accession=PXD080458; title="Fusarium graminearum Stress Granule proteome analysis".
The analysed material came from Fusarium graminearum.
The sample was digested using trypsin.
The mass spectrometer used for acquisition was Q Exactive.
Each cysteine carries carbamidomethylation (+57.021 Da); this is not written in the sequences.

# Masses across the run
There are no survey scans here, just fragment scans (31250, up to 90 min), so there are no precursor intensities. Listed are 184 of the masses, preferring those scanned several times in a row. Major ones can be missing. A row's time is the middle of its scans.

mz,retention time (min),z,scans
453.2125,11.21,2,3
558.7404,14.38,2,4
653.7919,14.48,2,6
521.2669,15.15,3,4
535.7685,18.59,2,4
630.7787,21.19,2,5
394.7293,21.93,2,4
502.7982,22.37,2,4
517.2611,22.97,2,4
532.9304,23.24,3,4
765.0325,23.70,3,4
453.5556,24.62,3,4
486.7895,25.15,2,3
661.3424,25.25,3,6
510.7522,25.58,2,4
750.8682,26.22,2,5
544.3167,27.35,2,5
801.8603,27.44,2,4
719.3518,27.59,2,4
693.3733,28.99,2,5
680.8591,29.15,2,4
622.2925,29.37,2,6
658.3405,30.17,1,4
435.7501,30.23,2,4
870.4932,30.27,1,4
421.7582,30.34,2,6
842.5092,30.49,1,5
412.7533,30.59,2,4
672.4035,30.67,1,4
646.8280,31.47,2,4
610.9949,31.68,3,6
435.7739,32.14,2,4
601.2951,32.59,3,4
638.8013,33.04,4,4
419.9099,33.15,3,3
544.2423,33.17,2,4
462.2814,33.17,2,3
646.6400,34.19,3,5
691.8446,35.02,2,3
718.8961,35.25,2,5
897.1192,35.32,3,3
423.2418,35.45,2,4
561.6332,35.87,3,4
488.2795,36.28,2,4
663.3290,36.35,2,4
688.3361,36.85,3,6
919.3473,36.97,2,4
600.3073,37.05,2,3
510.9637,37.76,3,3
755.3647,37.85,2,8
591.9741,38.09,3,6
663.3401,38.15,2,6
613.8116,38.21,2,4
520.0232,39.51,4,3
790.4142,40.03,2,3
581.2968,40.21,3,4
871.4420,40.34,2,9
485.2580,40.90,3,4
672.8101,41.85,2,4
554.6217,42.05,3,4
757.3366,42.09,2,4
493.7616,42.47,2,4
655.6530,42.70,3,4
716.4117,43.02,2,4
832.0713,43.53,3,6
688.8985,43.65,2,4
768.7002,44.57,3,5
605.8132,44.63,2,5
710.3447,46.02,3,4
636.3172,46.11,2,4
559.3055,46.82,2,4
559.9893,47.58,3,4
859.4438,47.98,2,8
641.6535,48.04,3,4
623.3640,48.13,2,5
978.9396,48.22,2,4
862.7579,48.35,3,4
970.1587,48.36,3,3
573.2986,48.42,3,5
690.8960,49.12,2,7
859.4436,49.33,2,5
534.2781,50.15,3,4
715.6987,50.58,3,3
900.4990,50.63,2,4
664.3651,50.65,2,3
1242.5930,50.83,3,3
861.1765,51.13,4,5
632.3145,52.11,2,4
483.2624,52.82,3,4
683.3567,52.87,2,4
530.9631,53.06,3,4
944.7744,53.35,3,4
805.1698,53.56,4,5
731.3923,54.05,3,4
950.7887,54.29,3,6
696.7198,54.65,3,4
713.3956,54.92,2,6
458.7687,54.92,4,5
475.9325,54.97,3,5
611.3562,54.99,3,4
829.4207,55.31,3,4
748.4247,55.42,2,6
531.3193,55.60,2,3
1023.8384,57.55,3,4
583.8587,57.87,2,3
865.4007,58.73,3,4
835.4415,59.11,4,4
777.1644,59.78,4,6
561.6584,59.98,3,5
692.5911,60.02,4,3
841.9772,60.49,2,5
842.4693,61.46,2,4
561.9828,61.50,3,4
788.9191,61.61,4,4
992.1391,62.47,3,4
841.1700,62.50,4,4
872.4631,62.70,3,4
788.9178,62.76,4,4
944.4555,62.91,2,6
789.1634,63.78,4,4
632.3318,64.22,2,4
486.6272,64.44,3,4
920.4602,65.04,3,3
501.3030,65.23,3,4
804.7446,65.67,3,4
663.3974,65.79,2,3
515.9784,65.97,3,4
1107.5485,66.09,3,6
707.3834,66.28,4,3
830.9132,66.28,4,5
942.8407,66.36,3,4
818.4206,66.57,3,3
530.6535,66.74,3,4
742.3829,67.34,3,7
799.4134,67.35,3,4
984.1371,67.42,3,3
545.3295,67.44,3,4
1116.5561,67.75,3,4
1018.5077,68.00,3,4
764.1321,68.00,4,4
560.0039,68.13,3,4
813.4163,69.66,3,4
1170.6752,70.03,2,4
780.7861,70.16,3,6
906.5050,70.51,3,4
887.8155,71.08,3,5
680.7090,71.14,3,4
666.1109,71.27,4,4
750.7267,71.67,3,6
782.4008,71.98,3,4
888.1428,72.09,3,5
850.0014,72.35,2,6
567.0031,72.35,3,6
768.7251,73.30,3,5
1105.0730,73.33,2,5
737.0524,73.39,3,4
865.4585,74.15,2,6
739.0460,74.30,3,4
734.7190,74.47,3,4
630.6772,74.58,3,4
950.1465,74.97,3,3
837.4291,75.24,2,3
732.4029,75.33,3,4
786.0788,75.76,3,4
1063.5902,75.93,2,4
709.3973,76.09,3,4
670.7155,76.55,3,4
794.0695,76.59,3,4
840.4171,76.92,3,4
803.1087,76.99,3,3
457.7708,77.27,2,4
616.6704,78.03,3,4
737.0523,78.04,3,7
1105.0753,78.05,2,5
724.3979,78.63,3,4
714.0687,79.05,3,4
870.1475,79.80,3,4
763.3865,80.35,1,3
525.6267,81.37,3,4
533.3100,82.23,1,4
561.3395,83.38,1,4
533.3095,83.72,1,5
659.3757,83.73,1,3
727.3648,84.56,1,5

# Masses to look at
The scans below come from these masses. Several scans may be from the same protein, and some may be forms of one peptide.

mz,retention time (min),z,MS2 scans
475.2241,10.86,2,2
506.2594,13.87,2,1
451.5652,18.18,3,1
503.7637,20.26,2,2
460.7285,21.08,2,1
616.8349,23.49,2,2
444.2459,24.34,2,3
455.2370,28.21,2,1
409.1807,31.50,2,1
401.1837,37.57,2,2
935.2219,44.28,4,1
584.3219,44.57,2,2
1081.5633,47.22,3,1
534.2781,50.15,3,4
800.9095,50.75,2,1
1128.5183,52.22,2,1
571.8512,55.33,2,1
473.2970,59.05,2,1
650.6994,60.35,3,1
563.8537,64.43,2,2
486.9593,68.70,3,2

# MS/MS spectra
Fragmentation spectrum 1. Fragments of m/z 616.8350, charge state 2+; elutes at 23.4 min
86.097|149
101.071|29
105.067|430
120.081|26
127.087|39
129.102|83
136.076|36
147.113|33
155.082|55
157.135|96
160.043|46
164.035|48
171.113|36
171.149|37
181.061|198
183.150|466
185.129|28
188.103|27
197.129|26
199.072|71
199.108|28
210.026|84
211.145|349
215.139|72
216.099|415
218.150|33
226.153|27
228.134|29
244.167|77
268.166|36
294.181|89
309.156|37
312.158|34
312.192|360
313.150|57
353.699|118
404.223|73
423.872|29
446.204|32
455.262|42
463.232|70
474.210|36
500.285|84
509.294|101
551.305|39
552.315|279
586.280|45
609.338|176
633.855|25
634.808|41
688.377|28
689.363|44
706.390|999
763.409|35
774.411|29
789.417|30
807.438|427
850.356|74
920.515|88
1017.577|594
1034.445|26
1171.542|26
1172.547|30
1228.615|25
Peptide candidates:
* SQPITPGPPNPK, very strong
From: Translocation protein SEC62 (FUG_LOCUS356155, A0A4U9FCM9, Gibberella zeae)
Fragment ions:
706.390	y(7)
1017.577	y(10)
183.150	PI-CO internal
807.438	y(8)
216.099	b(2)
312.192	PIT internal
211.145	PI internal
552.315	y(5)
609.338	y(6)
86.097	Imm-L/I
353.699	y(7)++
509.294	y(10)++
294.181	PIT-H2O internal
920.515	y(9)
500.285	y(10)-H2O++
129.102	y(1)-H2O
244.167	y(2)
404.223	y(8)++
215.139	IT internal
199.072	b(2)-NH3
463.232	PGPPN internal
313.150	b(3)
155.082	PG internal
689.363	y(7)-NH3
455.262	y(4)
127.087	PG-CO internal
309.156	PPN internal
171.113	TP-CO internal
147.113	y(1)
101.071	Imm-Q
199.108	TP internal
226.153	y(2)-H2O
188.103	a(2)
197.129	IT-H2O internal

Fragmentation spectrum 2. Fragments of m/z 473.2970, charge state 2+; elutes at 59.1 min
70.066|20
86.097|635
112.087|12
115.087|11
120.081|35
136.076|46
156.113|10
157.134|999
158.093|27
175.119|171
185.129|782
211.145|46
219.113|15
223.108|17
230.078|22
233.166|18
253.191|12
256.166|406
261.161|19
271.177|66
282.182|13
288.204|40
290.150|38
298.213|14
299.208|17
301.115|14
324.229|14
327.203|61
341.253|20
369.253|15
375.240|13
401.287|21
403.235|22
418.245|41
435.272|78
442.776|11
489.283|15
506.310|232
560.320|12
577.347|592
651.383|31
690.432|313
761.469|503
Peptide candidates:
* ALALAAFLR, very strong
From: Translocation protein SEC62 (FUG_LOCUS356155, A0A4U9FCM9, Gibberella zeae)
Fragment ions:
157.134	a(2)
185.129	b(2)
86.097	Imm-L/I
577.347	y(5)
761.469	y(7)
256.166	b(3)
690.432	y(6)
506.310	y(4)
175.119	y(1)
435.272	y(3)
271.177	y(2)-NH3
327.203	ALAA internal
418.245	y(3)-NH3
288.204	y(2)
290.150	AAF internal
120.081	Imm-F
158.093	y(1)-NH3
403.235	LAAF internal
341.253	a(4)
261.161	FL internal
233.166	FL-CO internal
489.283	y(4)-NH3
369.253	b(4)
219.113	AF internal
298.213	LAL internal
112.087	Imm-R-NH3
560.320	y(5)-NH3

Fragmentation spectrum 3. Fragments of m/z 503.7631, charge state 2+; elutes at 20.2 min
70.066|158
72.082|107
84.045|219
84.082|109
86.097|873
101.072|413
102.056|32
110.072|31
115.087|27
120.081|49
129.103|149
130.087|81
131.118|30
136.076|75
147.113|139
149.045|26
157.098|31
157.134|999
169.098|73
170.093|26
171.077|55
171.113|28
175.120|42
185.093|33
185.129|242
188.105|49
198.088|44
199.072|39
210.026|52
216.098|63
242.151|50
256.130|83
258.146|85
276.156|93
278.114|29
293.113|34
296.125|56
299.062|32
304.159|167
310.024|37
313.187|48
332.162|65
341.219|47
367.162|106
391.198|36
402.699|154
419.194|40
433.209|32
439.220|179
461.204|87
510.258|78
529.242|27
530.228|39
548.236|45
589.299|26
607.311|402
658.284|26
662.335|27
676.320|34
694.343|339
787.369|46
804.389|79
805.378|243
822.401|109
Peptide candidates:
* ALQSPAYEK, very strong
From: Translocation protein SEC62 (FUG_LOCUS356155, A0A4U9FCM9, Gibberella zeae)
Fragment ions:
157.134	a(2)
86.097	Imm-L/I
101.072	Imm-Q
607.311	y(5)
694.343	y(6)
805.378	y(7)-NH3
185.129	b(2)
84.045	Imm-E-H2O
439.220	y(3)
304.159	y(5)++
70.066	Imm-P
402.699	y(7)-H2O++
129.103	y(1)-H2O
147.113	y(1)
822.401	y(7)
84.082	Imm-K-NH3
276.156	y(2)
461.204	PAYE internal
258.146	y(2)-H2O
256.130	SPA internal
130.087	y(1)-NH3
804.389	y(7)-H2O
510.258	y(4)
136.076	Imm-Y
169.098	PA internal
332.162	PAY internal
216.098	QS internal
242.151	LQ internal
188.105	QS-CO internal
313.187	b(3)
198.088	QS-H2O internal
419.194	SPAY internal
293.113	YE internal
185.093	SP internal
102.056	Imm-E
157.098	SP-CO internal
589.299	y(5)-H2O

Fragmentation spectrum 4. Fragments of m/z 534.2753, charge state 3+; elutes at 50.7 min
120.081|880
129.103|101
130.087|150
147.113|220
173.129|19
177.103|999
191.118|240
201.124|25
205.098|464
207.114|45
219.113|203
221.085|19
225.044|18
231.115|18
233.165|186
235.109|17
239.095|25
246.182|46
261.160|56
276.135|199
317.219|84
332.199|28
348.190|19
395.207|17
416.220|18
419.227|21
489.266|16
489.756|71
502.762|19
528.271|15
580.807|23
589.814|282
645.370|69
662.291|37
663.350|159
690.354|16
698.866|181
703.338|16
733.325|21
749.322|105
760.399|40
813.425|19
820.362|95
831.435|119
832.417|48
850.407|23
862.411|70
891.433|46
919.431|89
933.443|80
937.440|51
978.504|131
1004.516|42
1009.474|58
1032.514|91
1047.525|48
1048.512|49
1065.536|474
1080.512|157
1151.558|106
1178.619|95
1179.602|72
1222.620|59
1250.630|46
Peptide candidates:
* GFAFISFADRGDAVK, very strong
From: Eukaryotic translation initiation factor 3 subunit G (TIF35, A0A2H3HAH5, Gibberella zeae)
Fragment ions:
177.103	a(2)
120.081	Imm-F
1065.536	y(10)
205.098	b(2)
589.814	y(11)++
191.118	FA-CO internal
147.113	y(1)
219.113	FA internal
276.135	b(3)
233.165	FI-CO internal
698.866	y(13)++
663.350	y(12)++
130.087	y(1)-NH3
978.504	y(9)
831.435	y(8)
1151.558	b(11)-H2O
129.103	y(1)-H2O
1178.619	y(11)
317.219	y(3)
489.756	y(9)++
645.370	y(6)
261.160	FI internal
1048.512	y(10)-NH3
1047.525	y(10)-H2O
246.182	y(2)
207.114	SF-CO internal
760.399	y(7)
332.199	AFI internal
201.124	IS internal
580.807	y(11)-H2O++
419.227	AFIS internal
173.129	IS-CO internal
813.425	y(8)-H2O
348.190	FIS internal
416.220	y(8)++
235.109	SF internal
690.354	y(13)-NH3++
489.266	y(5)
528.271	parent-H2O+++

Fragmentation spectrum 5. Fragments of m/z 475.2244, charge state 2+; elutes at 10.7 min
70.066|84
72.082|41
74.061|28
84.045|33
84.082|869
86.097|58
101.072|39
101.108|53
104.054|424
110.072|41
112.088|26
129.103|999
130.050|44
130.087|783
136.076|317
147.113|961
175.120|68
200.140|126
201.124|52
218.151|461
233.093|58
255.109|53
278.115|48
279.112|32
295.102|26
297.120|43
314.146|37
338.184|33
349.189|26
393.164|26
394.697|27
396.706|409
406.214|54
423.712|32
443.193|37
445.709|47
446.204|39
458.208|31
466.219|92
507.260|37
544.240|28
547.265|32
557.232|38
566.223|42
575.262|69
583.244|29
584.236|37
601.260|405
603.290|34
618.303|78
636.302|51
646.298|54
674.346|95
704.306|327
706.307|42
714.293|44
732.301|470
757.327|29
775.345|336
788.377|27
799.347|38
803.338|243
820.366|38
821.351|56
Peptide candidates:
* (ac)-DRETGMAK, strong
From: Eukaryotic translation initiation factor 3 subunit G (TIF35, A0A2H3HAH5, Gibberella zeae)
Fragment ions:
129.103	y(1)-H2O
147.113	y(1)
84.082	Imm-K-NH3
130.087	y(1)-NH3
732.301	b(6)
218.151	y(2)
104.054	Imm-M
396.706	y(7)++
601.260	b(5)
775.345	a(7)
704.306	a(6)
803.338	b(7)
200.140	y(2)-H2O
466.219	parent-H2O++
618.303	y(6)-H2O
406.214	y(4)
101.108	Imm-K
201.124	y(2)-NH3
636.302	y(6)
714.293	b(6)-H2O
130.050	a(1)
297.120	b(2)-NH3
584.236	b(5)-NH3
443.193	b(3)
507.260	y(5)
314.146	b(2)
84.045	Imm-E-H2O
583.244	b(5)-H2O
74.061	Imm-T
544.240	b(4)
393.164	b(7)-H2O++
112.088	Imm-R-NH3
349.189	y(3)

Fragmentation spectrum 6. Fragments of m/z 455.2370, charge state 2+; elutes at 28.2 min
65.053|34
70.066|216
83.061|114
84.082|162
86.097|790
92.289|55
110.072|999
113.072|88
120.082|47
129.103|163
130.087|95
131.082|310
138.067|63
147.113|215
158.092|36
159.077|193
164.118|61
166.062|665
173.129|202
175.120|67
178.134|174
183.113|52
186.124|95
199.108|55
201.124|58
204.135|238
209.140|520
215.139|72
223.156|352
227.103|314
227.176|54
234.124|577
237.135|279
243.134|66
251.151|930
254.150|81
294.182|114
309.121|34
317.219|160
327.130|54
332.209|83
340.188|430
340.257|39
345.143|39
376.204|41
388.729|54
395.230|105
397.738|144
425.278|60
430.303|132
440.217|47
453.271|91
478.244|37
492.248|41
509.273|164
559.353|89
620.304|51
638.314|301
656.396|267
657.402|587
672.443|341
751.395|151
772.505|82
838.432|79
Peptide candidates:
* ASLENTFK, very strong
From: Translocation protein SEC62 (FUG_LOCUS356155, A0A4U9FCM9, Gibberella zeae)
Fragment ions:
86.097	Imm-L/I
131.082	a(2)
638.314	y(5)
147.113	y(1)
159.077	b(2)
509.273	y(4)
129.103	y(1)-H2O
84.082	Imm-K-NH3
751.395	y(6)
294.182	y(2)
395.230	y(3)
130.087	y(1)-NH3
254.150	b(3)-H2O
838.432	y(7)
327.130	ENT-H2O internal
620.304	y(5)-H2O
120.082	Imm-F
376.204	y(6)++
492.248	y(4)-NH3
345.143	ENT internal

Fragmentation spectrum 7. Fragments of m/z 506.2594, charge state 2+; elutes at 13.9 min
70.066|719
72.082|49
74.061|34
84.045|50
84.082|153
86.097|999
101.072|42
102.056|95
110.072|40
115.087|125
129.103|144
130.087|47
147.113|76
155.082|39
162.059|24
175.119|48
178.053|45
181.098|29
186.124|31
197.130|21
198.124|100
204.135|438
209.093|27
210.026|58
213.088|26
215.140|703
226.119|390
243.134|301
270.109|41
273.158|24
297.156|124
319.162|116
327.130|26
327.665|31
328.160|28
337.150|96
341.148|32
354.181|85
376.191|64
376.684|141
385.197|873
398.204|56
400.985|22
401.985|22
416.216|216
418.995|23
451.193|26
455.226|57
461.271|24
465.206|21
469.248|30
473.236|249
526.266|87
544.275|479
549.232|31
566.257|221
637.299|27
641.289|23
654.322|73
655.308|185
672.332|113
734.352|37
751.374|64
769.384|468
Peptide candidates:
* IEPQAGPN(deam)GK, very strong
From: Translocation protein SEC62 (FUG_LOCUS356155, A0A4U9FCM9, Gibberella zeae)
Fragment ions:
86.097	Imm-L/I
385.197	y(8)++
70.066	Imm-P
215.140	a(2)
544.275	y(6)
769.384	y(8)
204.135	y(2)
226.119	PQ internal
243.134	b(2)
473.236	y(5)
566.257	PQAGPN(deam) internal
416.216	y(4)
655.308	y(7)-NH3
84.082	Imm-K-NH3
129.103	y(1)-H2O
376.684	y(8)-NH3++
297.156	PQA internal
319.162	y(3)
672.332	y(7)
198.124	PQ-CO internal
102.056	Imm-E
354.181	PQAG internal
147.113	y(1)
398.204	y(4)-H2O
84.045	Imm-E-H2O
130.087	y(1)-NH3
101.072	Imm-Q
270.109	GPN(deam) internal
155.082	GP internal
341.148	AGPN(deam) internal
186.124	y(2)-H2O
328.160	y(7)-NH3++
213.088	PN(deam) internal
327.130	GPN(deam)G internal

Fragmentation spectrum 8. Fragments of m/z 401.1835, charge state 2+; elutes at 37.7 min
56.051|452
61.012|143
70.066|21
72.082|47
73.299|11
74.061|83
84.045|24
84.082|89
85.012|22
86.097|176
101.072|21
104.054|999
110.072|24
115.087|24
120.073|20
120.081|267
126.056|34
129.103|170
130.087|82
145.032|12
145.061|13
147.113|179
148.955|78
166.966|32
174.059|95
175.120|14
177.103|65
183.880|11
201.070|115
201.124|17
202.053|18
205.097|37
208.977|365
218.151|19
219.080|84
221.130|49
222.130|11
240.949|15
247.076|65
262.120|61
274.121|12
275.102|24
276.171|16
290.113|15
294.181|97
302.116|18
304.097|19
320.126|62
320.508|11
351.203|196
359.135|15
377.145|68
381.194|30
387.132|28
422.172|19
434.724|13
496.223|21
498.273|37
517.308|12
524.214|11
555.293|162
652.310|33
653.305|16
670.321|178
Peptide candidates:
* MDGFGFK, very strong
From: Eukaryotic translation initiation factor 3 subunit G (TIF35, A0A2H3HAH5, Gibberella zeae)
Fragment ions:
104.054	Imm-M
120.081	Imm-F
351.203	y(3)
147.113	y(1)
670.321	y(6)
129.103	y(1)-H2O
555.293	y(5)
294.181	y(2)
84.082	Imm-K-NH3
219.080	a(2)
130.087	y(1)-NH3
377.145	DGFG internal
177.103	GF-CO internal
247.076	b(2)
320.126	DGF internal
262.120	GFG internal
205.097	GF internal
498.273	y(4)
652.310	y(6)-H2O
304.097	b(3)
276.171	y(2)-H2O

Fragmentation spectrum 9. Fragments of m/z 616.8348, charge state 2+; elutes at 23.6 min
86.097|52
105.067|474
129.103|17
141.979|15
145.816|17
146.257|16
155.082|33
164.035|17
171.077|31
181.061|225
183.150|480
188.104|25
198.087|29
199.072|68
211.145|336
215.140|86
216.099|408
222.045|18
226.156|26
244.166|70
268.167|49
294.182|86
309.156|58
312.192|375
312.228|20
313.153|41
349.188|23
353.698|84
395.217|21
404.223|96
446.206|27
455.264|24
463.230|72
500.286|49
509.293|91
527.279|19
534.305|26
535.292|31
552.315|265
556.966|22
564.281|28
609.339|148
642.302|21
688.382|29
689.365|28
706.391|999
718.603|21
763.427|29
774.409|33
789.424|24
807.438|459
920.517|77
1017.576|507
The same precursor as scan 1 and at about the same time. Recurring here: that scan's y(6), y(7), y(7)++, y(8), y(8)++, y(9), y(10) and y(10)++.
Peptide candidates:
* SQPITPGPPNPK, very strong
From: Translocation protein SEC62 (FUG_LOCUS356155, A0A4U9FCM9, Gibberella zeae)
Fragment ions:
706.391	y(7)
1017.576	y(10)
183.150	PI-CO internal
807.438	y(8)
216.099	b(2)
312.192	PIT internal
211.145	PI internal
552.315	y(5)
609.339	y(6)
404.223	y(8)++
509.293	y(10)++
215.140	IT internal
294.182	PIT-H2O internal
353.698	y(7)++
920.517	y(9)
463.230	PGPPN internal
244.166	y(2)
199.072	b(2)-NH3
309.156	PPN internal
86.097	Imm-L/I
500.286	y(10)-H2O++
313.153	b(3)
155.082	PG internal
535.292	y(5)-NH3
198.087	b(2)-H2O
689.365	y(7)-NH3
226.156	y(2)-H2O
188.104	a(2)
789.424	y(8)-H2O
455.264	y(4)
349.188	PGPP internal
395.217	y(8)-H2O++
527.279	b(5)
129.103	y(1)-H2O

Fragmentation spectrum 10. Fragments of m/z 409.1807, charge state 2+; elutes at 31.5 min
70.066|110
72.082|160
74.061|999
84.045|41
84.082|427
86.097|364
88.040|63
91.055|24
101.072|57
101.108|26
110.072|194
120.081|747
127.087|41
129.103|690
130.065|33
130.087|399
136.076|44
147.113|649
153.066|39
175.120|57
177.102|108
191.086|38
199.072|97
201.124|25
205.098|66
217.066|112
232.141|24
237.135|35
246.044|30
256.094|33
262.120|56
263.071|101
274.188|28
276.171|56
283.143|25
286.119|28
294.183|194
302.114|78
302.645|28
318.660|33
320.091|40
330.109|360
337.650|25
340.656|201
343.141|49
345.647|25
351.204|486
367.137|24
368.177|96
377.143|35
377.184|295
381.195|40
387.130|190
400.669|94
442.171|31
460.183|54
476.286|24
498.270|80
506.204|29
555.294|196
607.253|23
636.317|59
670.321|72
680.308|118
Compared with scan 8, the neutral mass is about 15.99 Da heavier. The peaks in common include scan 8's y(1), y(2), y(3), y(4), y(5) and y(6). Moved by the same mass: scan 8's b(2) to 263.071, b(3) to 320.091.
Peptide candidates:
* M(ox)DGFGFK, very strong
From: Eukaryotic translation initiation factor 3 subunit G (TIF35, A0A2H3HAH5, Gibberella zeae)
Fragment ions:
120.081	Imm-F
129.103	y(1)-H2O
147.113	y(1)
351.204	y(3)
84.082	Imm-K-NH3
130.087	y(1)-NH3
377.184	parent-CH4SO++
555.294	y(5)
294.183	y(2)
263.071	b(2)
199.072	b(2)-CH4SO
400.669	parent-NH3++
498.270	y(4)
670.321	y(6)
88.040	Imm-D
262.120	GFG internal
276.171	y(2)-H2O
460.183	b(5)-CH4SO
320.091	b(3)
377.143	DGFG internal
256.094	b(3)-CH4SO
101.108	Imm-K
607.253	b(6)-CH4SO

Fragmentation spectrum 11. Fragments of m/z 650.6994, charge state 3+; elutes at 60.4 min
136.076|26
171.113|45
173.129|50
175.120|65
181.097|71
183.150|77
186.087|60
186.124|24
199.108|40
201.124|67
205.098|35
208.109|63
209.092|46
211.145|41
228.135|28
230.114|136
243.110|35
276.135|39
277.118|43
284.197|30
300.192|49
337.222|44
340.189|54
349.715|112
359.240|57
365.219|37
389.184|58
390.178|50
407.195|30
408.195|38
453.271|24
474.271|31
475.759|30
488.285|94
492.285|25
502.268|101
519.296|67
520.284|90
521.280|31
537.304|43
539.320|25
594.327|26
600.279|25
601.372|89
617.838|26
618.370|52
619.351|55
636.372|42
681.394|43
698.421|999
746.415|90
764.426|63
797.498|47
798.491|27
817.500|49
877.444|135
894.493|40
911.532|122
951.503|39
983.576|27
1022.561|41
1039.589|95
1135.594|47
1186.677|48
Peptide candidates:
* QPPTIVQFGANVPLELAR, very strong
From: DUS-like FMN-binding domain-containing protein (FUG_LOCUS580531, A0A2H3FW97, Gibberella zeae)
Fragment ions:
698.421	y(6)
911.532	y(8)
349.715	y(6)++
1039.589	y(10)
488.285	y(4)
746.415	b(7)-H2O
520.284	b(5)-NH3
601.372	y(5)
183.150	PL-CO internal
181.097	PT-H2O internal
519.296	b(5)-H2O
175.120	y(1)
764.426	b(7)
208.109	b(2)-H2O
186.087	AN internal
359.240	y(3)
619.351	b(6)-NH3
340.189	PLE internal
618.370	b(6)-H2O
390.178	FGAN internal
797.498	y(7)
1135.594	b(11)-H2O
209.092	b(2)-NH3
171.113	PT-CO internal
681.394	y(6)-NH3
537.304	b(5)
636.372	b(6)
211.145	PL internal
1022.561	y(10)-NH3
199.108	PT internal
276.135	QF internal
951.503	b(9)-NH3
243.110	GAN internal
205.098	FG internal
407.195	b(4)-NH3
228.135	VQ internal
539.320	PTIVQ internal
453.271	PLEL internal

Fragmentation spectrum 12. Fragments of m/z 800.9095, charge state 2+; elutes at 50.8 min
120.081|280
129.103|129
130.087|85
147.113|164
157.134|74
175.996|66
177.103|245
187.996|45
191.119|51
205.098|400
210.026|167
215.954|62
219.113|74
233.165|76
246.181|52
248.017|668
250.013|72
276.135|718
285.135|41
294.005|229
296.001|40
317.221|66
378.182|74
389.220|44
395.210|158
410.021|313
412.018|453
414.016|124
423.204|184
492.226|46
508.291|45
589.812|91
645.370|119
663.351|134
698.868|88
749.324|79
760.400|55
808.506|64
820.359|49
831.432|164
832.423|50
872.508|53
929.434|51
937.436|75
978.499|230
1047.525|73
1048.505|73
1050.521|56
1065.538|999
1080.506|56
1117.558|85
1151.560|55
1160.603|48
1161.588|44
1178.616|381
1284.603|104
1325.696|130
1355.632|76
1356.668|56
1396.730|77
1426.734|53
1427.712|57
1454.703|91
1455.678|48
Same neutral mass as scan 4, at another charge and at about the same time. Shared peaks include that scan's y(7), y(8), y(9), y(10), y(11), y(11)++, y(12)++ and y(13)++.
Peptide candidates:
* GFAFISFADRGDAVK, very strong
From: Eukaryotic translation initiation factor 3 subunit G (TIF35, A0A2H3HAH5, Gibberella zeae)
Fragment ions:
1065.538	y(10)
276.135	b(3)
205.098	b(2)
1178.616	y(11)
120.081	Imm-F
177.103	a(2)
978.499	y(9)
423.204	b(4)
147.113	y(1)
831.432	y(8)
395.210	a(4)
663.351	y(12)++
1325.696	y(12)
129.103	y(1)-H2O
645.370	y(6)
1284.603	b(12)
1454.703	b(14)
589.812	y(11)++
698.868	y(13)++
130.087	y(1)-NH3
1396.730	y(13)
1355.632	b(13)
219.113	FA internal
1048.505	y(10)-NH3
1047.525	y(10)-H2O
317.221	y(3)
760.400	y(7)
1151.560	b(11)-H2O
246.181	y(2)
191.119	FA-CO internal
1160.603	y(11)-H2O
1161.588	y(11)-NH3

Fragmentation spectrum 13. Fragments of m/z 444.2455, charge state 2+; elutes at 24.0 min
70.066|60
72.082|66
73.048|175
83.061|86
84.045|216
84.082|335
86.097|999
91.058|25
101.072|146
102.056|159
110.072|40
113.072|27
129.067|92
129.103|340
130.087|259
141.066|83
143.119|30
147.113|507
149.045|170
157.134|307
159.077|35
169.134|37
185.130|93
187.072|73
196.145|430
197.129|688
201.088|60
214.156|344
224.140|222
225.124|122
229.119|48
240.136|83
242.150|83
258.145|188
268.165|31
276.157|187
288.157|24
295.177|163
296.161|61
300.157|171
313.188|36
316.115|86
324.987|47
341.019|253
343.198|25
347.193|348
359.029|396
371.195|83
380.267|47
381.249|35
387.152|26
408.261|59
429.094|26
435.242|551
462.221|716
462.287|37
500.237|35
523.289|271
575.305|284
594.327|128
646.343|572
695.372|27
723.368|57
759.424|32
Peptide candidates:
* QLAIDAEK, very strong
From: Translocation protein SEC62 (FUG_LOCUS356155, A0A4U9FCM9, Gibberella zeae)
Fragment ions:
86.097	Imm-L/I
462.221	y(4)
646.343	y(6)
435.242	parent-H2O++
147.113	y(1)
347.193	y(3)
214.156	a(2)
129.103	y(1)-H2O
84.082	Imm-K-NH3
157.134	LA-CO internal
575.305	y(5)
523.289	b(5)-H2O
130.087	y(1)-NH3
224.140	b(2)-H2O
84.045	Imm-E-H2O
258.145	y(2)-H2O
276.157	y(2)
300.157	AID internal
295.177	b(3)-H2O
102.056	Imm-E
101.072	a(1)
594.327	b(6)-H2O
225.124	b(2)-NH3
185.130	LA internal
316.115	DAE internal
371.195	AIDA internal
242.150	b(2)
187.072	DA internal
296.161	b(3)-NH3
201.088	AE internal
408.261	b(4)-H2O
723.368	b(7)-H2O
229.119	ID internal
313.188	b(3)
159.077	DA-CO internal
759.424	y(7)
288.157	y(5)++

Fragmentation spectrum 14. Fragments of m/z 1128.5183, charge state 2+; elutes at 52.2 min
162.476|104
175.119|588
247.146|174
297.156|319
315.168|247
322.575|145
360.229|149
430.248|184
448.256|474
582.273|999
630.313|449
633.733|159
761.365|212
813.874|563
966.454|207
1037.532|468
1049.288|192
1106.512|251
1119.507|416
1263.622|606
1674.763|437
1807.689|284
Peptide candidates:
* VTNVSEMAEEAELRDMFER, weak
From: Eukaryotic translation initiation factor 3 subunit G (TIF35, A0A2H3HAH5, Gibberella zeae), if the peptide is right
Fragment ions:
582.273	y(4)
175.119	y(1)
813.874	y(13)++
630.313	b(6)
1674.763	b(15)
1119.507	parent-H2O++
297.156	b(3)-H2O
315.168	b(3)

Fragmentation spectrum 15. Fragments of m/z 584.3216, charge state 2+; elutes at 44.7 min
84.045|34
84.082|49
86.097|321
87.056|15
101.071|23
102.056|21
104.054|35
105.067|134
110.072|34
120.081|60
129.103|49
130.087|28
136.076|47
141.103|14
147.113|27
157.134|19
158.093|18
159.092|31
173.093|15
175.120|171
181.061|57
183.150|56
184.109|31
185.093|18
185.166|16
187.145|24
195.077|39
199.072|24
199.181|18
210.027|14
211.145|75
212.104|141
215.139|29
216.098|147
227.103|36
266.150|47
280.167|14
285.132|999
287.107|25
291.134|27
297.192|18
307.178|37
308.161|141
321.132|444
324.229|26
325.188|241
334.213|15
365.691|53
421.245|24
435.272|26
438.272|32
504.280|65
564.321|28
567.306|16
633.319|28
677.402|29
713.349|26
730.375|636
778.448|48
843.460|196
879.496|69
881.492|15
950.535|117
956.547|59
Peptide candidates:
* NPLLPEITDR, very strong
From: Translocation protein SEC62 (FUG_LOCUS356155, A0A4U9FCM9, Gibberella zeae)
Fragment ions:
730.375	y(6)
86.097	Imm-L/I
325.188	b(3)
843.460	y(7)
175.120	y(1)
212.104	b(2)
308.161	b(3)-NH3
211.145	PL internal
504.280	y(4)
956.547	y(8)
183.150	PL-CO internal
365.691	y(6)++
195.077	b(2)-NH3
307.178	b(3)-H2O
227.103	PE internal
84.045	Imm-E-H2O
438.272	b(4)
184.109	a(2)
215.139	IT internal
633.319	y(5)
324.229	PLL internal
713.349	y(6)-NH3
421.245	b(4)-NH3
187.145	IT-CO internal
102.056	Imm-E
158.093	y(1)-NH3
297.192	a(3)
87.056	a(1)

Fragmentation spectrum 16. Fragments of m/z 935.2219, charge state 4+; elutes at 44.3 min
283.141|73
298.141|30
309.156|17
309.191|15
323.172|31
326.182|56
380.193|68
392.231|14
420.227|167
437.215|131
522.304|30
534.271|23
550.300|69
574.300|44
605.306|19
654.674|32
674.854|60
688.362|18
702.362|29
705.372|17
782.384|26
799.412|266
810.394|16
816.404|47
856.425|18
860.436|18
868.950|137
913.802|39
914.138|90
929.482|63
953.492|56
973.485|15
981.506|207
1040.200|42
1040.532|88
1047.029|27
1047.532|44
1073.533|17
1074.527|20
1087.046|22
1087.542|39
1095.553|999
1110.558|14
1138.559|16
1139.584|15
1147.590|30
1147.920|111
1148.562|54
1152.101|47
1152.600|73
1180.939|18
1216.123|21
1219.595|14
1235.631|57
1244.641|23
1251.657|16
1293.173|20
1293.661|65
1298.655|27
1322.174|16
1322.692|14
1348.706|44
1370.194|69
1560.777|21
Peptide candidates:
* (ac)-SAPPPQPGPQPGPGQIPMPQPGQRPTPEQIQAMQR, strong
From: Translocation protein SEC62 (FUG_LOCUS356155, A0A4U9FCM9, Gibberella zeae)
Fragment ions:
1095.553	y(19)++
981.506	y(17)++
420.227	PPPQ internal
868.950	y(15)++
437.215	PGPGQ internal
1147.920	y(32)+++ isotope
914.138	y(25)+++ isotope
1040.532	y(29)+++ isotope
1152.600	y(20)++ isotope
283.141	QPG internal
1370.194	y(25)++
550.300	PGPGQI internal
380.193	PQPG internal
1235.631	y(22)-H2O++
1152.101	y(20)++
1047.532	y(18)++ isotope
574.300	PPPQPG internal
1040.200	y(29)+++
1087.542	y(19)-NH3++ isotope
913.802	y(25)+++
654.674	y(17)+++
323.172	PPQ internal
1147.590	y(32)+++
298.141	b(3)
1047.029	y(18)++
1298.655	y(11)
534.271	PGPQPG internal
1244.641	y(22)++
1087.046	y(19)-NH3++
1216.123	y(21)++
1293.173	y(23)++
605.306	PQPGPQ internal
860.436	y(15)-NH3++
309.156	PGPG internal

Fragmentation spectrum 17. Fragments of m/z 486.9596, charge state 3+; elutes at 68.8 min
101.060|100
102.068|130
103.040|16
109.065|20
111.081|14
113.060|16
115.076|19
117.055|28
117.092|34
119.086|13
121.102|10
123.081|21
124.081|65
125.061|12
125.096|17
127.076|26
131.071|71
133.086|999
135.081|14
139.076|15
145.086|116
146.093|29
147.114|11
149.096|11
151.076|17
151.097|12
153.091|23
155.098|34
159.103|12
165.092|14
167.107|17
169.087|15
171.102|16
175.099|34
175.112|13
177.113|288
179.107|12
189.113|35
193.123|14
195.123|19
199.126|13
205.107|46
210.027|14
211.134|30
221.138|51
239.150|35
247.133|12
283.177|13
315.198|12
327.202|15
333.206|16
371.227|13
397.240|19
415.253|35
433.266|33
Peptide candidates: not identified

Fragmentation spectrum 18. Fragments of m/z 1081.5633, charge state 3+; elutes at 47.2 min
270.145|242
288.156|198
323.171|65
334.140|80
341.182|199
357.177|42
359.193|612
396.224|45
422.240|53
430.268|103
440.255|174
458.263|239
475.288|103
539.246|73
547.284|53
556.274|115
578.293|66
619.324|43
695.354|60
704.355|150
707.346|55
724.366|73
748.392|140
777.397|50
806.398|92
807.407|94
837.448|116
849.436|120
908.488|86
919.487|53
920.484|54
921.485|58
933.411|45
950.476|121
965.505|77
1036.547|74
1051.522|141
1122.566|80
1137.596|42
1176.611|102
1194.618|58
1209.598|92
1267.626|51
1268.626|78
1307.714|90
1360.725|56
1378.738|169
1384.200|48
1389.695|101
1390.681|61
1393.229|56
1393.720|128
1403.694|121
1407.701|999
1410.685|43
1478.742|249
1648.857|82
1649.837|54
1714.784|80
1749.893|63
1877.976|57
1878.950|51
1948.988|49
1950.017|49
Peptide candidates:
* STVAVPGTSVNPALAGATGLAPTSATTTGTDTQVK, strong
From: Translocation protein SEC62 (FUG_LOCUS356155, A0A4U9FCM9, Gibberella zeae)
Fragment ions:
1407.701	y(14)
359.193	b(4)
1478.742	y(15)
270.145	b(3)-H2O
458.263	b(5)
341.182	b(4)-H2O
288.156	b(3)
440.255	b(5)-H2O
704.355	y(14)++
1051.522	y(10)
748.392	y(7)
1393.720	y(30)++ isotope
950.476	y(9)
849.436	y(8)
556.274	PGTSVN internal
475.288	y(4)
430.268	a(5)
1389.695	y(14)-H2O
1209.598	y(12)
1648.857	y(17)
1122.566	y(11)
1749.893	y(18)
1390.681	y(14)-NH3
695.354	y(14)-H2O++
1393.229	y(30)++
1948.988	y(21)
1384.200	y(30)-H2O++
396.224	NPAL internal
357.177	APTS internal

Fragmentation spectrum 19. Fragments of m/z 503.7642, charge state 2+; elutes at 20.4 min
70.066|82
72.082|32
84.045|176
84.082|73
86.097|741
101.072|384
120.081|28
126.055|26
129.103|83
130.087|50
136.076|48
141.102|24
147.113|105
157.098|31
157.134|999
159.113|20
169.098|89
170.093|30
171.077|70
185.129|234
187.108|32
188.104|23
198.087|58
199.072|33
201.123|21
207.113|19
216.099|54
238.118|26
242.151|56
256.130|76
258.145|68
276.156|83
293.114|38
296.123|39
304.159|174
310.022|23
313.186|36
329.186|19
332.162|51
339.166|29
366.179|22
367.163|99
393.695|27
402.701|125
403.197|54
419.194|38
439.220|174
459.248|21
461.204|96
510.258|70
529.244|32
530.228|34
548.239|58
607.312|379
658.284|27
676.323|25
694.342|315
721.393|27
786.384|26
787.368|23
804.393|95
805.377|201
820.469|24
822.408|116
Same precursor as scan 3 and at about the same time. Recurring here: that scan's y(1), y(2), y(3), y(4), y(5), y(5)++, y(6) and y(7).
Peptide candidates:
* ALQSPAYEK, very strong
From: Translocation protein SEC62 (FUG_LOCUS356155, A0A4U9FCM9, Gibberella zeae)
Fragment ions:
157.134	a(2)
86.097	Imm-L/I
101.072	Imm-Q
607.312	y(5)
694.342	y(6)
185.129	b(2)
805.377	y(7)-NH3
84.045	Imm-E-H2O
439.220	y(3)
304.159	y(5)++
402.701	y(7)-H2O++
822.408	y(7)
147.113	y(1)
461.204	PAYE internal
804.393	y(7)-H2O
169.098	PA internal
129.103	y(1)-H2O
276.156	y(2)
70.066	Imm-P
256.130	SPA internal
84.082	Imm-K-NH3
510.258	y(4)
258.145	y(2)-H2O
198.087	QS-H2O internal
242.151	LQ internal
216.099	QS internal
332.162	PAY internal
130.087	y(1)-NH3
136.076	Imm-Y
419.194	SPAY internal
293.114	YE internal
313.186	b(3)
339.166	y(6)-NH3++
238.118	SPA-H2O internal
141.102	PA-CO internal
188.104	QS-CO internal

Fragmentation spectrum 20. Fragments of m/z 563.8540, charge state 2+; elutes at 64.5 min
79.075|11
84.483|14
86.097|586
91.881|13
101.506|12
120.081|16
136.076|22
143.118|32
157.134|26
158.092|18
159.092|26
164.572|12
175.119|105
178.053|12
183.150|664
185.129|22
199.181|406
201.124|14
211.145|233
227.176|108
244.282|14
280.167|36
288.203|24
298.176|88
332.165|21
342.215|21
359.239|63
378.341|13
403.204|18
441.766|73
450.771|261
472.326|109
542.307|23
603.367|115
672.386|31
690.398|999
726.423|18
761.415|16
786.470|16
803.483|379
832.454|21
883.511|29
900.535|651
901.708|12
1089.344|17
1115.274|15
Peptide candidates:
* LLPLSMLALR, very strong
From: Translocation protein SEC62 (FUG_LOCUS356155, A0A4U9FCM9, Gibberella zeae)
Fragment ions:
690.398	y(6)
183.150	LP-CO internal
900.535	y(8)
86.097	Imm-L/I
199.181	a(2)
803.483	y(7)
450.771	y(8)++
211.145	LP internal
603.367	y(5)
472.326	y(4)
227.176	b(2)
175.119	y(1)
298.176	PLS internal
441.766	y(8)-H2O++
359.239	y(3)
280.167	PLS-H2O internal
672.386	y(6)-H2O
883.511	y(8)-NH3
157.134	LA-CO internal
288.203	y(2)
185.129	LA internal
342.215	y(3)-NH3
332.165	LSM internal
403.204	SMLA internal
158.092	y(1)-NH3
201.124	LS internal

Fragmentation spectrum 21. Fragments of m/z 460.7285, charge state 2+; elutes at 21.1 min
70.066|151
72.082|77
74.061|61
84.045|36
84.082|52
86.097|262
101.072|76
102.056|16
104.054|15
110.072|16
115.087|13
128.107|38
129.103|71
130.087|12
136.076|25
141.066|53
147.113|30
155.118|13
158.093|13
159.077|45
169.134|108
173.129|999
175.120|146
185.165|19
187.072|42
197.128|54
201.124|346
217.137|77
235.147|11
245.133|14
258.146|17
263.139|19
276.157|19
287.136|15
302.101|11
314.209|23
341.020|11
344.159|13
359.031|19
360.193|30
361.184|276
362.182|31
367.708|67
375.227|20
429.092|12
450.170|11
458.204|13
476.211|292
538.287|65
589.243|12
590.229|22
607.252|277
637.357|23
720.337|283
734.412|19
Peptide candidates:
* TVIMN(deam)GER, very strong
From: Translocation protein SEC62 (FUG_LOCUS356155, A0A4U9FCM9, Gibberella zeae)
Fragment ions:
173.129	a(2)
201.124	b(2)
476.211	y(4)
720.337	y(6)
607.252	y(5)
361.184	y(3)
86.097	Imm-L/I
175.120	y(1)
217.137	IM-CO internal
72.082	Imm-V
74.061	a(1)
159.077	GE-CO internal
187.072	GE internal
84.045	Imm-E-H2O
314.209	b(3)
590.229	y(5)-NH3
102.056	Imm-E
104.054	Imm-M
287.136	y(2)-NH3
245.133	IM internal
158.093	y(1)-NH3
458.204	y(4)-H2O
344.159	y(3)-NH3
589.243	y(5)-H2O
302.101	N(deam)GE internal

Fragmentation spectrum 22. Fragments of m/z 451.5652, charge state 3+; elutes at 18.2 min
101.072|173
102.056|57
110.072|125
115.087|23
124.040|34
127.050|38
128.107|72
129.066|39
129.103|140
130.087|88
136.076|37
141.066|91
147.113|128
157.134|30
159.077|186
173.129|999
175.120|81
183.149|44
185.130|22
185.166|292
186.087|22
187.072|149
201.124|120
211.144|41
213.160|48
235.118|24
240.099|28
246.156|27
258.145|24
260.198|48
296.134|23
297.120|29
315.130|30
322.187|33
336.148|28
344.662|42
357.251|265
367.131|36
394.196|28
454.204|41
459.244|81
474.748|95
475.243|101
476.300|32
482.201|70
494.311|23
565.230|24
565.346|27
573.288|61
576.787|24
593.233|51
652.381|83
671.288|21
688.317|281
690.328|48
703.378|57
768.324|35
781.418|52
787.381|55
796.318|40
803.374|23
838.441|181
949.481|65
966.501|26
Peptide candidates:
* SIGEQGESAHPLK, very strong
From: DUS-like FMN-binding domain-containing protein (FUG_LOCUS580531, A0A2H3FW97, Gibberella zeae)
Fragment ions:
173.129	a(2)
357.251	y(3)
159.077	SA internal
838.441	y(8)
101.072	Imm-Q
187.072	GE internal
129.103	y(1)-H2O
147.113	y(1)
110.072	Imm-H
201.124	b(2)
475.243	y(9)-NH3++
474.748	y(9)-H2O++
141.066	SA-H2O internal
130.087	y(1)-NH3
652.381	y(6)
949.481	y(9)-NH3
102.056	Imm-E
781.418	y(7)
260.198	y(2)
183.149	PL-CO internal
211.144	PL internal
476.300	y(4)-H2O
315.130	GEQ internal
297.120	GEQ-H2O internal
565.346	y(5)
966.501	y(9)
258.145	b(3)
576.787	y(11)++
235.118	HP internal
494.311	y(4)
296.134	SAH internal
186.087	QG internal

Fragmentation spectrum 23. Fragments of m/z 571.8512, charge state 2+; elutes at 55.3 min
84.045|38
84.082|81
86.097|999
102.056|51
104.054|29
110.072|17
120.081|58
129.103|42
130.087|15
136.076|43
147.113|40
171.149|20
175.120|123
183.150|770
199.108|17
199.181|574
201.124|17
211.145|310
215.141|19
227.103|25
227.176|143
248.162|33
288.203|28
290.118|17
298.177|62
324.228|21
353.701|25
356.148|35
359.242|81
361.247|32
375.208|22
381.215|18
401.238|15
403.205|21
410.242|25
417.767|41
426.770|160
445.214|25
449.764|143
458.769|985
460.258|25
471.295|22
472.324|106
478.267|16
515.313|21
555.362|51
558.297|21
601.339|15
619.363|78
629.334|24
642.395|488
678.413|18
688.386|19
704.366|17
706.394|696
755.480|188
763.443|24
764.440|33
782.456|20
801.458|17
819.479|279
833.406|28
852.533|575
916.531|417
Relative to scan 20, this peptide measures about 15.99 Da heavier. Shared peaks include that scan's b(2), y(1), y(2), y(3) and y(4). Moved by the same mass, divided by the ion's charge: scan 20's y(5) to 619.363, y(6) to 706.394, y(7) to 819.479, y(8) to 916.531, y(8)++ to 458.769.
Peptide candidates:
* LLPLSM(ox)LALR, very strong
From: Translocation protein SEC62 (FUG_LOCUS356155, A0A4U9FCM9, Gibberella zeae)
Fragment ions:
86.097	Imm-L/I
458.769	y(8)++
183.150	LP-CO internal
706.394	y(6)
852.533	y(8)-CH4SO
199.181	a(2)
642.395	y(6)-CH4SO
916.531	y(8)
211.145	LP internal
819.479	y(7)
755.480	y(7)-CH4SO
426.770	y(8)-CH4SO++
227.176	b(2)
449.764	y(8)-H2O++
175.120	y(1)
472.324	y(4)
359.242	y(3)
619.363	y(5)
298.177	PLS internal
555.362	y(5)-CH4SO
104.054	Imm-M
288.203	y(2)
445.214	PLSM(ox) internal
353.701	y(6)++
410.242	y(7)++
629.334	PLSM(ox)LA internal
558.297	PLSM(ox)L internal
324.228	b(3)
515.313	y(9)++
688.386	y(6)-H2O
201.124	LS internal
401.238	y(7)-H2O++
Further peaks fit a co-eluting peptide: KTFTPEEISAMILTK, 3+, precursor 570.31. Ions: y(1) 147.113, y(2) 248.162, y(3) 361.247, b(4) 478.267, b(6) 704.366, y(7) 763.443, b(7) 833.406

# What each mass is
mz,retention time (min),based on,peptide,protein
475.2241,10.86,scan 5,(ac)-DRETGMAK,TIF35
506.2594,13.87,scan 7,IEPQAGPN(deam)GK,Translocation protein SEC62 (A0A4U9FCM9)
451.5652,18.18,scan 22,SIGEQGESAHPLK,DUS-like FMN-binding domain-containing protein (A0A2H3FW97)
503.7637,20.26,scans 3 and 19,ALQSPAYEK,Translocation protein SEC62 (A0A4U9FCM9)
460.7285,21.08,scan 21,TVIMN(deam)GER,Translocation protein SEC62 (A0A4U9FCM9)
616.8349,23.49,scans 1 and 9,SQPITPGPPNPK,Translocation protein SEC62 (A0A4U9FCM9)
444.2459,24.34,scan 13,QLAIDAEK,Translocation protein SEC62 (A0A4U9FCM9)
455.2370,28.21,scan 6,ASLENTFK,Translocation protein SEC62 (A0A4U9FCM9)
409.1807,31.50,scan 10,M(ox)DGFGFK,TIF35
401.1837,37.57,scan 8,MDGFGFK,TIF35
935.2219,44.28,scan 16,(ac)-SAPPPQPGPQPGPGQIPMPQPGQRPTPEQIQAMQR,Translocation protein SEC62 (A0A4U9FCM9)
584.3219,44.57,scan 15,NPLLPEITDR,Translocation protein SEC62 (A0A4U9FCM9)
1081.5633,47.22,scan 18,STVAVPGTSVNPALAGATGLAPTSATTTGTDTQVK,Translocation protein SEC62 (A0A4U9FCM9)
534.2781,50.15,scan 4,GFAFISFADRGDAVK,TIF35
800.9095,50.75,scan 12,GFAFISFADRGDAVK,TIF35
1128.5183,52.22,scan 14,VTNVSEMAEEAELRDMFER (uncertain),"TIF35, if the peptide is right"
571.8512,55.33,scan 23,LLPLSM(ox)LALR,Translocation protein SEC62 (A0A4U9FCM9)
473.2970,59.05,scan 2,ALALAAFLR,Translocation protein SEC62 (A0A4U9FCM9)
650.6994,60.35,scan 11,QPPTIVQFGANVPLELAR,DUS-like FMN-binding domain-containing protein (A0A2H3FW97)
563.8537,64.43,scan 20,LLPLSMLALR,Translocation protein SEC62 (A0A4U9FCM9)
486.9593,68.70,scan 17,unlabelled,-

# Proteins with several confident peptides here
- Scans 1, 2, 3, 6, 7, 9, 13, 15, 16, 18, 19, 20, 21 and 23: 11 peptides of Translocation protein SEC62 (FUG_LOCUS356155, A0A4U9FCM9, Gibberella zeae). These scans cover residues 2-44, 102-122, 130-137, 149-157, 162-189, 193-202 and 336-370 of its 391 residues.
- Scans 4, 5, 8, 10 and 12: 3 peptides of Eukaryotic translation initiation factor 3 subunit G (TIF35, A0A2H3HAH5, Gibberella zeae). These scans cover residues 247-269 and 274-280 of its 293 residues. Scan 14 may belong here too.
- Scans 11 and 22: 2 peptides of DUS-like FMN-binding domain-containing protein (FUG_LOCUS580531, A0A2H3FW97, Gibberella zeae). These scans cover residues 2-14 and 81-98 of its 388 residues.